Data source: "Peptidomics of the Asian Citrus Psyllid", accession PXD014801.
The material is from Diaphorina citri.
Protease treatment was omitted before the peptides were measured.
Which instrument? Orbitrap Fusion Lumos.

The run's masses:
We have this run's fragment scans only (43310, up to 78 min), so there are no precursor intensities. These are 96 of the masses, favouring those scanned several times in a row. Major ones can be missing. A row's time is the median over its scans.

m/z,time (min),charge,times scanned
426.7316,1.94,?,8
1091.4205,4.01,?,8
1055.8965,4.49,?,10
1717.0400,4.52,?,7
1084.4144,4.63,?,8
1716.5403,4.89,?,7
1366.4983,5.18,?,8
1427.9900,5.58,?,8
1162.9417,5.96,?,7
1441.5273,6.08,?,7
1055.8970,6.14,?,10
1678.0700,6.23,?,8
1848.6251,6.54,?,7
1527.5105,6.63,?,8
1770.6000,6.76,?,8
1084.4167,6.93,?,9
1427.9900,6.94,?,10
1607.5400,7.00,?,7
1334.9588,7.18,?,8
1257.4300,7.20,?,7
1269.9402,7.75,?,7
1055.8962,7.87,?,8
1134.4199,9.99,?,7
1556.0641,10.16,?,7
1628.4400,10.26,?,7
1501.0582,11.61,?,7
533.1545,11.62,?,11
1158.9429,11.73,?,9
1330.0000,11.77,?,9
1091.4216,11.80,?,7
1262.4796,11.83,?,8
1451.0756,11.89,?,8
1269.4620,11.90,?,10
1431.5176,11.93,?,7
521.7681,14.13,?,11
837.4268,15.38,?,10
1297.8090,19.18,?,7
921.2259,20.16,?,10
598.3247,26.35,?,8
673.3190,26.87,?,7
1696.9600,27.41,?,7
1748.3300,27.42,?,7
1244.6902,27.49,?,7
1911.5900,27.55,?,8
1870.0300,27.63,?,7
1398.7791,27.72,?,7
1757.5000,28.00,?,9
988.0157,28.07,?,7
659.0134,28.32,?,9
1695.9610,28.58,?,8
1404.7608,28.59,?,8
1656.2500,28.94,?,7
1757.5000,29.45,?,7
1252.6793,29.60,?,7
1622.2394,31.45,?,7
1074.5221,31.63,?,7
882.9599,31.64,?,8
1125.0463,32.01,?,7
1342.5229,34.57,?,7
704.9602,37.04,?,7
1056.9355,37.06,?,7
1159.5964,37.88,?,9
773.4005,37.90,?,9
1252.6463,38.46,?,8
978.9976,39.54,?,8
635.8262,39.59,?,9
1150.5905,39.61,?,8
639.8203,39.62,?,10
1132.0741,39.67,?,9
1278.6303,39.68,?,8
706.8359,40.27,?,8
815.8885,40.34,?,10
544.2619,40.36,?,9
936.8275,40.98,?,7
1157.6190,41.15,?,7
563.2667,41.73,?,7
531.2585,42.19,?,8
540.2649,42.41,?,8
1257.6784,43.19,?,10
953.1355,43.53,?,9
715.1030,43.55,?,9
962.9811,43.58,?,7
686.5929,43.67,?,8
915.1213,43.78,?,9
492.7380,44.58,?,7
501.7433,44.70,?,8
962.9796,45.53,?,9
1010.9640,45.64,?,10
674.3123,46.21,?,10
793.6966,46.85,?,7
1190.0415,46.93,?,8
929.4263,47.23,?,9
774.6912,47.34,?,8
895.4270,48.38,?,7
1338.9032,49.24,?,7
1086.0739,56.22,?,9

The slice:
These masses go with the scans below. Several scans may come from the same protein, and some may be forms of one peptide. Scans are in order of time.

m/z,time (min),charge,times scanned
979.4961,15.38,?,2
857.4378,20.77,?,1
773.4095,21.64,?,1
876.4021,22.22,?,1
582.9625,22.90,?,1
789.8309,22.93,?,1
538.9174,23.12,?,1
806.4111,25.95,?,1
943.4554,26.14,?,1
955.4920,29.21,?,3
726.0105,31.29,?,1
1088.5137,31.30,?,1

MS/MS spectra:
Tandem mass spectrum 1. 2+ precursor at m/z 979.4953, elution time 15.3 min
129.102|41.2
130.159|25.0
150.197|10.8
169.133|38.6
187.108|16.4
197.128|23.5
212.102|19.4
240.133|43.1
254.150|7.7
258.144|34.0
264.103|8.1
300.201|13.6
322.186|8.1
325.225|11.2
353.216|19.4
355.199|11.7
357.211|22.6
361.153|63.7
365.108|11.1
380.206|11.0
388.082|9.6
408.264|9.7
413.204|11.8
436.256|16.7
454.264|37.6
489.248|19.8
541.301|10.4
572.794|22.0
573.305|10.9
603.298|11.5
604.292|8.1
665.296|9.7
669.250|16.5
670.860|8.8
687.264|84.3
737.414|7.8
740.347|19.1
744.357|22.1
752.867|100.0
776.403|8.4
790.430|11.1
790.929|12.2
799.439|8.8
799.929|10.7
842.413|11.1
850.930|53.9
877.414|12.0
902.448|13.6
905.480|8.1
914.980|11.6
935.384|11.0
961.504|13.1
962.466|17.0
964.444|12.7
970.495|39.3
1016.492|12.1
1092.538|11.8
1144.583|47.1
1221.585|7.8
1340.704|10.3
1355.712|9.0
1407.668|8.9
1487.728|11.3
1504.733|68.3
Proposed sequence: EKPVPSVEKSHHNKPNM (99%)
Protein: Death-associated protein 1 (LOC103518836, A0A1S3DJB6)
Annotation: 169.133 [int PV-CO], 187.108 [int SV], 197.128 [int PV], 212.102 [int PN], 240.133 [b2-H2O], 258.144 [b2], 264.103 [y2], 325.225 [int KPV], 355.199 [b3], 357.211 [int VEK], 361.153 [y3], 380.206 [int HNK], 413.204 [int PSVE], 436.256 [b4-H2O], 454.264 [b4], 489.248 [y4], 541.301 [b10++], 603.298 [y5], 737.414 [b7], 740.347 [y6], 744.357 [y13-NH3++], 752.867 [y13++], 790.430 [b14-H2O++], 790.929 [b14-H2O++ M+1], 799.439 [b14++], 842.413 [y15-NH3++], 850.930 [y15++], 877.414 [y7], 914.980 [y16++], 964.444 [y8], 970.495 [precursor-H2O++], 1092.538 [y9], 1221.585 [y10], 1355.712 [b12], 1407.668 [y12], 1487.728 [y13-NH3], 1504.733 [y13]

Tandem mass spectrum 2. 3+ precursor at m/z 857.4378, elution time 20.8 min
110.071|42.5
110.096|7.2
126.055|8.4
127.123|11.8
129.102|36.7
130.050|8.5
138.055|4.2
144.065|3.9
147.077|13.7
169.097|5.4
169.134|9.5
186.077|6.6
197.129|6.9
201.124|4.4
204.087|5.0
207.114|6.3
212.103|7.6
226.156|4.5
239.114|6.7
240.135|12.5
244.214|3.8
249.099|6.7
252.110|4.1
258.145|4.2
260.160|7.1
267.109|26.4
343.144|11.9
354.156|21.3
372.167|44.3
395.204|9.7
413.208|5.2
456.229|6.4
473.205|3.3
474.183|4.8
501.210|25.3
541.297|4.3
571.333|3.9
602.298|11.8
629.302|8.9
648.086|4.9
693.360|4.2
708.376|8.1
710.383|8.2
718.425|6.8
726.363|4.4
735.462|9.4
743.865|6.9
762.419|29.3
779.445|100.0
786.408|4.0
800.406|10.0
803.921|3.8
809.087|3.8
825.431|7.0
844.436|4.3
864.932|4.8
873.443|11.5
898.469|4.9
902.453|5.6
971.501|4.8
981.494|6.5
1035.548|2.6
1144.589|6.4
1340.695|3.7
Proposed sequence: SFHEKPVPSVEKSHHNKPNMIQ (90%)
Protein: Death-associated protein 1 (LOC103518836, A0A1S3DJB6)
Annotation: 110.071 [immonium H], 130.050 [y1-NH3], 147.077 [y1], 207.114 [a2], 260.160 [y2], 343.144 [int PNM], 354.156 [b3-H2O], 372.167 [b3], 395.204 [int HEK], 456.229 [int PNMI], 501.210 [b4], 541.297 [int PSVEK], 602.298 [y5], 629.302 [b5], 726.363 [b6], 786.408 [b14-H2O++], 825.431 [b7], 844.436 [y7], 864.932 [y15-NH3++], 873.443 [y15++], 971.501 [y17++], 981.494 [y8], 1035.548 [y18++]

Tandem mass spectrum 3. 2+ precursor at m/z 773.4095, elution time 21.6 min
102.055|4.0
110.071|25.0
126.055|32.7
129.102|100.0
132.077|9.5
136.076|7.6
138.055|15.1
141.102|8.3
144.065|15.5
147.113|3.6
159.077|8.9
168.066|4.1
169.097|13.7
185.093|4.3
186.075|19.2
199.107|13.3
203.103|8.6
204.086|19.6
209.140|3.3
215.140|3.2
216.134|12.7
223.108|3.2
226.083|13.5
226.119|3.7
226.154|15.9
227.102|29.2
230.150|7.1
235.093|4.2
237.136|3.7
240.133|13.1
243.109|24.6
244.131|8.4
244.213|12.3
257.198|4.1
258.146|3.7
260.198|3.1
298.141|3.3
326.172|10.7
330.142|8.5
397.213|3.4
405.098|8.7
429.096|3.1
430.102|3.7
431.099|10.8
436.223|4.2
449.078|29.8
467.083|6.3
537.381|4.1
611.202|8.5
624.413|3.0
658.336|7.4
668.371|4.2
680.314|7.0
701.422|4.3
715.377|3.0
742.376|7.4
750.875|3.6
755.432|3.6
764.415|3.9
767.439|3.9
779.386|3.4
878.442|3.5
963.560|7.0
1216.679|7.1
Proposed sequence: NQSPKIVVSKETTD (90%)
Protein: Facilitated trehalose transporter Tret1-like (LOC103519505, A0A3Q0JEA2)
Annotation: 102.055 [immonium E], 226.083 [b2-NH3], 235.093 [y2], 243.109 [b2], 330.142 [b3], 668.371 [b6], 680.314 [y6], 764.415 [precursor-H2O++], 767.439 [b7], 779.386 [y7], 878.442 [y8], 1216.679 [y11]

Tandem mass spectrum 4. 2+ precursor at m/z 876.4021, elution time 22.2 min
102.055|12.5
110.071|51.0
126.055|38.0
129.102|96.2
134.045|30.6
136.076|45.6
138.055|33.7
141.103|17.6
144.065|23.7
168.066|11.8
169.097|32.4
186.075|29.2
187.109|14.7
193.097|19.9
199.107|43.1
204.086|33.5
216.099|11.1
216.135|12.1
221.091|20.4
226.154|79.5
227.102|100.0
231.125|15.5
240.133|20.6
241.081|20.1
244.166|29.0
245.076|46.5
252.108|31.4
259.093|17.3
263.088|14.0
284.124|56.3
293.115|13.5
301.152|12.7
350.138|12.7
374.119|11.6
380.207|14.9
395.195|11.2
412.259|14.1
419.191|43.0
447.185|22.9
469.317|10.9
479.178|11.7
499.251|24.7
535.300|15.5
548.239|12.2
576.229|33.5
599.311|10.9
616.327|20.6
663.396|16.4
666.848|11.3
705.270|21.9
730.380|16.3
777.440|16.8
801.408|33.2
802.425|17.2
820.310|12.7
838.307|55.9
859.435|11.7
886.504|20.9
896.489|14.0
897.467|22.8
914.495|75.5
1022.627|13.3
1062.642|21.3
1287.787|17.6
Proposed sequence: HNKHVNALPEGYEED (99%)
Protein: Cytochrome c oxidase subunit 6A1, mitochondrial-like isoform X1 (LOC103509941, A0A1S4ECA7)
Annotation: 102.055 [immonium E], 110.071 [immonium H], 134.045 [y1], 136.076 [immonium Y], 245.076 [y2-H2O], 252.108 [b2], 263.088 [y2], 284.124 [int PEG], 374.119 [y3-H2O], 380.207 [b3], 447.185 [int PEGY], 479.178 [int EGYE], 499.251 [b4-H2O], 576.229 [int PEGYE], 599.311 [b11++], 616.327 [b5], 705.270 [int PEGYEE], 730.380 [b6], 801.408 [b7], 820.310 [y7-H2O], 838.307 [y7], 886.504 [a8], 896.489 [b8-H2O], 897.467 [b8-NH3], 914.495 [b8]

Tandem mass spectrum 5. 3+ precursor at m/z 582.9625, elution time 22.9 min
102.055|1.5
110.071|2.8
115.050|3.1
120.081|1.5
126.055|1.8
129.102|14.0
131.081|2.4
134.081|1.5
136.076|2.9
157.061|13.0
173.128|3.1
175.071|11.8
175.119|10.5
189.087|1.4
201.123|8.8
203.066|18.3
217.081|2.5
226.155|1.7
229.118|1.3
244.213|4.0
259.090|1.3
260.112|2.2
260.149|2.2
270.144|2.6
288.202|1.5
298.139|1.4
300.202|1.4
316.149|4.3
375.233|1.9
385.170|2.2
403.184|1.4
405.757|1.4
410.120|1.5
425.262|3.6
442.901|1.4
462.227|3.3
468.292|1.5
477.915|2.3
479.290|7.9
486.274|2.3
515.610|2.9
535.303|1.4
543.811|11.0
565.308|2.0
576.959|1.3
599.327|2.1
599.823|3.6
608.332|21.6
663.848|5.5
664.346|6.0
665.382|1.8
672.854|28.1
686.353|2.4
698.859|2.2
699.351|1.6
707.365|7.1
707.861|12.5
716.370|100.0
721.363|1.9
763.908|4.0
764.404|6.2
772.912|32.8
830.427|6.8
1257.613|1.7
Proposed sequence: SDLSEEEFKTRHLR (99%)
Protein: Cathepsin O-like (LOC103516906, A0A1S3DEN6)
Annotation: 102.055 [immonium E], 110.071 [immonium H], 120.081 [immonium F], 173.128 [int LS-CO], 175.071 [a2], 175.119 [y1], 189.087 [int SE-CO], 201.123 [int LS], 203.066 [b2], 217.081 [int SE], 229.118 [int DL], 259.090 [int EE], 288.202 [y2], 298.139 [b3-H2O], 316.149 [b3], 385.170 [b4-H2O], 403.184 [b4], 405.757 [y6++], 425.262 [y3], 477.915 [y11+++], 479.290 [y7++], 515.610 [y12+++], 535.303 [y8-NH3++], 543.811 [y8++], 576.959 [precursor-H2O+++], 599.327 [y9-H2O++], 599.823 [y9-NH3++], 608.332 [y9++], 663.848 [y10-H2O++], 664.346 [y10-NH3++], 665.382 [y5-NH3], 672.854 [y10++], 707.365 [y11-H2O++], 707.861 [y11-NH3++], 716.370 [y11++], 763.908 [y12-H2O++], 764.404 [y12-NH3++], 772.912 [y12++], 830.427 [y13++]

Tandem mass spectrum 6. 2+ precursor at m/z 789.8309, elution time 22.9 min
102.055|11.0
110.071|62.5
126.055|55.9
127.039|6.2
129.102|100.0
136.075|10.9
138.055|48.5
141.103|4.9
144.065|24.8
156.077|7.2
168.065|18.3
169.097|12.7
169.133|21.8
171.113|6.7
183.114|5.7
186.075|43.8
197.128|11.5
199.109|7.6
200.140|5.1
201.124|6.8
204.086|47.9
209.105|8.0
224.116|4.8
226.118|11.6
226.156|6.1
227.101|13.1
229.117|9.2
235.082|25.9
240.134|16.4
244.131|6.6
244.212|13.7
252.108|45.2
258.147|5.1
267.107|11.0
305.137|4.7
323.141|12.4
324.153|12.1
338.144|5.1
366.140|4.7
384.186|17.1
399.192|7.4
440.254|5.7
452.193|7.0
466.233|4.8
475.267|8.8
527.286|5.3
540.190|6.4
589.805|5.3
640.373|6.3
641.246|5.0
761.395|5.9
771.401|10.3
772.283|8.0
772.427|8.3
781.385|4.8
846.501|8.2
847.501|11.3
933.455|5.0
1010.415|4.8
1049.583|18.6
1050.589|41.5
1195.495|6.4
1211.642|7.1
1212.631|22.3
Proposed sequence: NHAENWEENAHEV (90%)
Protein: Pleiotrophin-A-like isoform X1 (LOC103512635, A0A1S4EFZ1)
Annotation: 102.055 [immonium E], 110.071 [immonium H], 224.116 [a2], 229.117 [y2-H2O], 235.082 [b2-NH3], 252.108 [b2], 305.137 [b3-H2O], 323.141 [b3], 338.144 [int HAE], 384.186 [y3], 452.193 [b4], 1010.415 [b8], 1195.495 [b10]

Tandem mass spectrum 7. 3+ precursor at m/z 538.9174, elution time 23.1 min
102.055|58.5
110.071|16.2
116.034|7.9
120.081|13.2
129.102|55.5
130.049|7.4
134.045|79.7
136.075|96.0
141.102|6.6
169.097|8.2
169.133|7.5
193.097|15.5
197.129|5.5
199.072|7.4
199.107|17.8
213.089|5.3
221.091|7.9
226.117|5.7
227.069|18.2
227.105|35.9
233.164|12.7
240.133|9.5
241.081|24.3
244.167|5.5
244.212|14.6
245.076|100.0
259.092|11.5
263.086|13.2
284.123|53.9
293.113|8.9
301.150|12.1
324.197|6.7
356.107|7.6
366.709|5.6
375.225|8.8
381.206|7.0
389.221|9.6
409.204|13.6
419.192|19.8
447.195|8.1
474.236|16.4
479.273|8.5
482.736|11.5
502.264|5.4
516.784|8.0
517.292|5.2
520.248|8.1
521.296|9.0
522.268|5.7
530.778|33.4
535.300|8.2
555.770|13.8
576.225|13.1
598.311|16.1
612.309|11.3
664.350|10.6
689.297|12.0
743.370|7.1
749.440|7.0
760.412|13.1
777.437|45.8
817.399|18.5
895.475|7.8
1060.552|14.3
Against scan 4, this peptide measures about 137.06 Da lighter. Shared peaks include that scan's y1 and y2. Shifted by that mass, divided by the ion's charge: scan 4's b5 to 479.273 (b4 here), b7 to 664.350 (b6 here), b8 to 777.437 (b7 here), b11++ to 530.778 (b10++ here).
Proposed sequence: NKHVNALPEGYEED (99%)
Protein: Cytochrome c oxidase subunit 6A1, mitochondrial-like isoform X1 (LOC103509941, A0A1S4ECA7)
Annotation: 102.055 [immonium E], 110.071 [immonium H], 116.034 [y1-H2O], 134.045 [y1], 136.075 [immonium Y], 193.097 [int GY-CO], 221.091 [int GY], 226.117 [b2-NH3], 241.081 [int EE-H2O], 245.076 [y2-H2O], 259.092 [int EE], 263.086 [y2], 284.123 [int PEG], 293.113 [int YE], 389.221 [b7++], 479.273 [b4], 502.264 [b9++], 522.268 [b10-NH3++], 530.778 [b10++], 576.225 [int PEGYE], 612.309 [b11++], 664.350 [b6], 749.440 [a7], 760.412 [b7-NH3], 777.437 [b7], 1060.552 [b10]

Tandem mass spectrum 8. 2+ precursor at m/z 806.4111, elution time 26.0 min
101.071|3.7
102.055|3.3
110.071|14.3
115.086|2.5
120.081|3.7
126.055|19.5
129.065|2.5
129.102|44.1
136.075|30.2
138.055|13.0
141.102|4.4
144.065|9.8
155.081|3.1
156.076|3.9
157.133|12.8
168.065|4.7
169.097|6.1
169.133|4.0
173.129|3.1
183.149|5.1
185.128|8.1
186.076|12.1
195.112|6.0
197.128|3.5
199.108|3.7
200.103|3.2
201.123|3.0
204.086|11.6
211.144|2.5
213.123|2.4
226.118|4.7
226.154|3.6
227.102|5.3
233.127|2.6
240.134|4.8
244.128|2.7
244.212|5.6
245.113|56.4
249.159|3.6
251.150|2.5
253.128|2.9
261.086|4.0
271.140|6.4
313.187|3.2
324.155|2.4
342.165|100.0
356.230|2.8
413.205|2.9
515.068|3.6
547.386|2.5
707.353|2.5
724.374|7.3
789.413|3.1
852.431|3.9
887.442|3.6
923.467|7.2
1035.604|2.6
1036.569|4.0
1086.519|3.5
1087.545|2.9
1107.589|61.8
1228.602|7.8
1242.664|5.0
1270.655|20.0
Proposed sequence: AIAGAPIRGNADYPPE (90%)
Protein: Death-associated protein 1 (LOC103518836, A0A1S3DJB6)
Annotation: 101.071 [int AG-CO], 102.055 [immonium E], 129.065 [int AG], 136.075 [immonium Y], 141.102 [int AP-CO], 157.133 [a2], 169.097 [int AP], 183.149 [int PI-CO], 185.128 [b2], 195.112 [int PP], 200.103 [int AGA], 211.144 [int PI], 226.118 [int GAP], 227.102 [y2-H2O], 245.113 [y2], 313.187 [b4], 324.155 [y3-H2O], 342.165 [y3], 724.374 [b15-NH3++], 1107.589 [b12], 1228.602 [y11], 1242.664 [a13], 1270.655 [b13]

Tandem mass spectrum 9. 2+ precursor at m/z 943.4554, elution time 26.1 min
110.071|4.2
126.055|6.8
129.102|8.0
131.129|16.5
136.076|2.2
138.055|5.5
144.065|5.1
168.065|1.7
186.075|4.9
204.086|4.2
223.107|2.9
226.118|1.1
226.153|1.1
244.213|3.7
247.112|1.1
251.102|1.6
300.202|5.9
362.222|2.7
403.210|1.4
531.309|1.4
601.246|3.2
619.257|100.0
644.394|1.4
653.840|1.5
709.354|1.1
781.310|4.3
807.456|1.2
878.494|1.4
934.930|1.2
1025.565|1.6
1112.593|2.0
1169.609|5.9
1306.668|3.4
Proposed sequence: SYSNQHGSFAYLKRPM (99%)
Protein: Inter-alpha-trypsin inhibitor heavy chain H3-like (LOC103507072, A0A3Q0ITY8)
Annotation: 110.071 [immonium H], 136.076 [immonium Y], 223.107 [a2], 247.112 [y2], 251.102 [b2], 403.210 [y3], 531.309 [y4], 644.394 [y5], 653.840 [y11++], 709.354 [y12-NH3++], 807.456 [y6], 878.494 [y7], 934.930 [precursor-NH3++], 1025.565 [y8], 1112.593 [y9], 1169.609 [y10], 1306.668 [y11]

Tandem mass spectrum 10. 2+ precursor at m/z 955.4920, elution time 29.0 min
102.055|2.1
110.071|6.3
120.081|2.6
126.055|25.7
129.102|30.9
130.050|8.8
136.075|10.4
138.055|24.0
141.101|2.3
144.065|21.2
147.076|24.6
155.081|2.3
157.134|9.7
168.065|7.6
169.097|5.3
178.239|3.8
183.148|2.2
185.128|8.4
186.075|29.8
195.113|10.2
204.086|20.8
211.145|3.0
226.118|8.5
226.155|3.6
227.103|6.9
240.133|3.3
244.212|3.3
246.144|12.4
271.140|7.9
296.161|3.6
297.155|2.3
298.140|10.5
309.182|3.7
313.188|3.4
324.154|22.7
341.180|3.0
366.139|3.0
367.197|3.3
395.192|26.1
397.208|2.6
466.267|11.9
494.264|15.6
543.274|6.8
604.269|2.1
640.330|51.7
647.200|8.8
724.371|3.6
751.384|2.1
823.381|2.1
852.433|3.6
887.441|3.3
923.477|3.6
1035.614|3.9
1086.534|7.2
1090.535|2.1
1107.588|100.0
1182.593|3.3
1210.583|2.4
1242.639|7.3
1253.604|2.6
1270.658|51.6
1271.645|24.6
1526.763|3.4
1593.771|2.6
Compared with scan 8, the neutral mass is about 298.16 Da heavier. Shared peaks include scan 8's b2, b4, b12 and b13. Moved by the same mass: scan 8's y2 to 543.274 (y5 here), y3 to 640.330 (y6 here), y11 to 1526.763 (y14 here).
Proposed sequence: AIAGAPIRGNADYPPEAVQ (99%)
Protein: Death-associated protein 1 (LOC103518836, A0A1S3DJB6)
Annotation: 102.055 [immonium E], 130.050 [y1-NH3], 136.075 [immonium Y], 141.101 [int AP-CO], 147.076 [y1], 157.134 [a2], 169.097 [int AP], 183.148 [int PI-CO], 185.128 [b2], 195.113 [int PP], 211.145 [int PI], 226.118 [int GAP], 227.103 [int PE], 246.144 [y2], 297.155 [int AGAP], 298.140 [int PEA], 313.188 [b4], 324.154 [int PPE], 395.192 [int PPEA], 397.208 [int PEAV], 494.264 [int PPEAV], 543.274 [y5], 640.330 [y6], 724.371 [b15-NH3++], 1107.588 [b12], 1253.604 [b13-NH3], 1270.658 [b13], 1526.763 [y14], 1593.771 [b16]

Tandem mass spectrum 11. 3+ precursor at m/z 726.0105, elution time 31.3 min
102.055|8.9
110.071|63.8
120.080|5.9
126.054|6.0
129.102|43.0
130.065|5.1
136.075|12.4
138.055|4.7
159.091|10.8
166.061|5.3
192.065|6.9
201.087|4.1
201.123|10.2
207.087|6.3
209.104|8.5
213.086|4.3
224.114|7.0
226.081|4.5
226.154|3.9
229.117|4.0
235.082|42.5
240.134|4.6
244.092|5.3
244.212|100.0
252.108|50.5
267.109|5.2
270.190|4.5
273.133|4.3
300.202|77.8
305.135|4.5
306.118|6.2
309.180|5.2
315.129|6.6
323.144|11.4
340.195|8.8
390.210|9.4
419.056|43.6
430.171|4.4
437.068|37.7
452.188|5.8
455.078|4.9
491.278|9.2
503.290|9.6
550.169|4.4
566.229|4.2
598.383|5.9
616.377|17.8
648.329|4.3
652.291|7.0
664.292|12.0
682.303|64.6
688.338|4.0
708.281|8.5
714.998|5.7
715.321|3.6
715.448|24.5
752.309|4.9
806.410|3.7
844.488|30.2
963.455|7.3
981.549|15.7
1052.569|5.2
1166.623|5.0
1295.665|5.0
Relative to scan 6, the neutral mass is about 597.36 Da heavier. The peaks in common include that scan's b2, b3 and b4. Moved by the same mass: scan 6's y3 to 981.549 (y8 here).
Proposed sequence: NHAENWEENAHEVLIRNT (99%)
Protein: Pleiotrophin-A-like isoform X1 (LOC103512635, A0A1S4EFZ1)
Annotation: 102.055 [y1-H2O], 110.071 [immonium H], 159.091 [immonium W], 224.114 [a2], 235.082 [b2-NH3], 252.108 [b2], 305.135 [b3-H2O], 306.118 [b3-NH3], 315.129 [int AEN], 323.144 [b3], 390.210 [y3], 430.171 [int ENW], 452.188 [b4], 491.278 [y8++], 503.290 [y4], 566.229 [b5], 616.377 [y5], 648.329 [y11++], 715.448 [y6], 752.309 [b6], 844.488 [y7], 963.455 [b16-NH3++], 981.549 [y8], 1052.569 [y9], 1166.623 [y10], 1295.665 [y11]

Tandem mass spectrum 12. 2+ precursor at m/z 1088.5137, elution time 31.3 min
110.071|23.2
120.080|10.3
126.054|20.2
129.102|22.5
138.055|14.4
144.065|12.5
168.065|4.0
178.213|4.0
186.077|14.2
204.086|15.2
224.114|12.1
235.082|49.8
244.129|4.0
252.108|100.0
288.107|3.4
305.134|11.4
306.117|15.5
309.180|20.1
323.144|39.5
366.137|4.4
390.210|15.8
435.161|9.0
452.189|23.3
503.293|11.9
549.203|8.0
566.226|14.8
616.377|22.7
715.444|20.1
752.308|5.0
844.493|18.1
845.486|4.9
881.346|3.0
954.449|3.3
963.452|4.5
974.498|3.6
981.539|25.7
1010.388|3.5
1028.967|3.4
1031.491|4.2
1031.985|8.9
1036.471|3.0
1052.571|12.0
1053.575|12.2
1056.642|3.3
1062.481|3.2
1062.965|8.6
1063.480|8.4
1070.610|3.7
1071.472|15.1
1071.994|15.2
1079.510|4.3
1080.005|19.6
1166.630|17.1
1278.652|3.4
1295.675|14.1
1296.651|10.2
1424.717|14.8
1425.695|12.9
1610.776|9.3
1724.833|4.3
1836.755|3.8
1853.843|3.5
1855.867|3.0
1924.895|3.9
Same neutral mass as scan 11, at another charge and at about the same time. The peaks in common include that scan's y4, y5, y6, y7, y8, y9, y10 and y11.
Proposed sequence: NHAENWEENAHEVLIRNT (99%)
Protein: Pleiotrophin-A-like isoform X1 (LOC103512635, A0A1S4EFZ1)
Annotation: 110.071 [immonium H], 224.114 [a2], 235.082 [b2-NH3], 252.108 [b2], 305.134 [b3-H2O], 306.117 [b3-NH3], 323.144 [b3], 390.210 [y3], 435.161 [b4-NH3], 452.189 [b4], 503.293 [y4], 549.203 [b5-NH3], 566.226 [b5], 616.377 [y5], 715.444 [y6], 752.308 [b6], 844.493 [y7], 881.346 [b7], 954.449 [y16-NH3++], 963.452 [b16-NH3++], 981.539 [y8], 1010.388 [b8], 1028.967 [b17++], 1031.491 [y17++], 1031.985 [y17++ M+1], 1052.571 [y9], 1053.575 [y9 M+1], 1079.510 [precursor-H2O++], 1080.005 [precursor-NH3++], 1166.630 [y10], 1278.652 [y11-NH3], 1295.675 [y11], 1424.717 [y12], 1610.776 [y13], 1724.833 [y14], 1853.843 [y15], 1924.895 [y16]

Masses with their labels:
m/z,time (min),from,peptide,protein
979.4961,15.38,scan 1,EKPVPSVEKSHHNKPNM,Death-associated protein 1 (A0A1S3DJB6)
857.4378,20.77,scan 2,SFHEKPVPSVEKSHHNKPNMIQ,Death-associated protein 1 (A0A1S3DJB6)
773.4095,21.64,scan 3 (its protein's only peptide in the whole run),NQSPKIVVSKETTD,Facilitated trehalose transporter Tret1-like (A0A3Q0JEA2) (rests on one peptide)
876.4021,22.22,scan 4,HNKHVNALPEGYEED,"Cytochrome c oxidase subunit 6A1, mitochondrial-like isoform X1 (A0A1S4ECA7)"
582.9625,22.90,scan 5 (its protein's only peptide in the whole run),SDLSEEEFKTRHLR,Cathepsin O-like (A0A1S3DEN6) (rests on one peptide)
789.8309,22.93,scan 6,NHAENWEENAHEV,Pleiotrophin-A-like isoform X1 (A0A1S4EFZ1)
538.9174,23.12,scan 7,NKHVNALPEGYEED,"Cytochrome c oxidase subunit 6A1, mitochondrial-like isoform X1 (A0A1S4ECA7)"
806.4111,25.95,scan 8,AIAGAPIRGNADYPPE,Death-associated protein 1 (A0A1S3DJB6)
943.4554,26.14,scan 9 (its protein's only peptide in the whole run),SYSNQHGSFAYLKRPM,Inter-alpha-trypsin inhibitor heavy chain H3-like (A0A3Q0ITY8) (rests on one peptide)
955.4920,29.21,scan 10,AIAGAPIRGNADYPPEAVQ,Death-associated protein 1 (A0A1S3DJB6)
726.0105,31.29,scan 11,NHAENWEENAHEVLIRNT,Pleiotrophin-A-like isoform X1 (A0A1S4EFZ1)
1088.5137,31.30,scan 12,NHAENWEENAHEVLIRNT,Pleiotrophin-A-like isoform X1 (A0A1S4EFZ1)

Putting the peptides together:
- Scans 1, 2, 8 and 10: 4 peptides of Death-associated protein 1 (LOC103518836, A0A1S3DJB6). These scans cover residues 55-95 of its 99 residues.
- Scans 4 and 7: 2 peptides of Cytochrome c oxidase subunit 6A1, mitochondrial-like isoform X1 (LOC103509941, A0A1S4ECA7). These scans cover residues 91-105 of its 105 residues.
- Scans 6, 11 and 12: 2 peptides of Pleiotrophin-A-like isoform X1 (LOC103512635, A0A1S4EFZ1). These scans cover residues 20-37 of its 154 residues.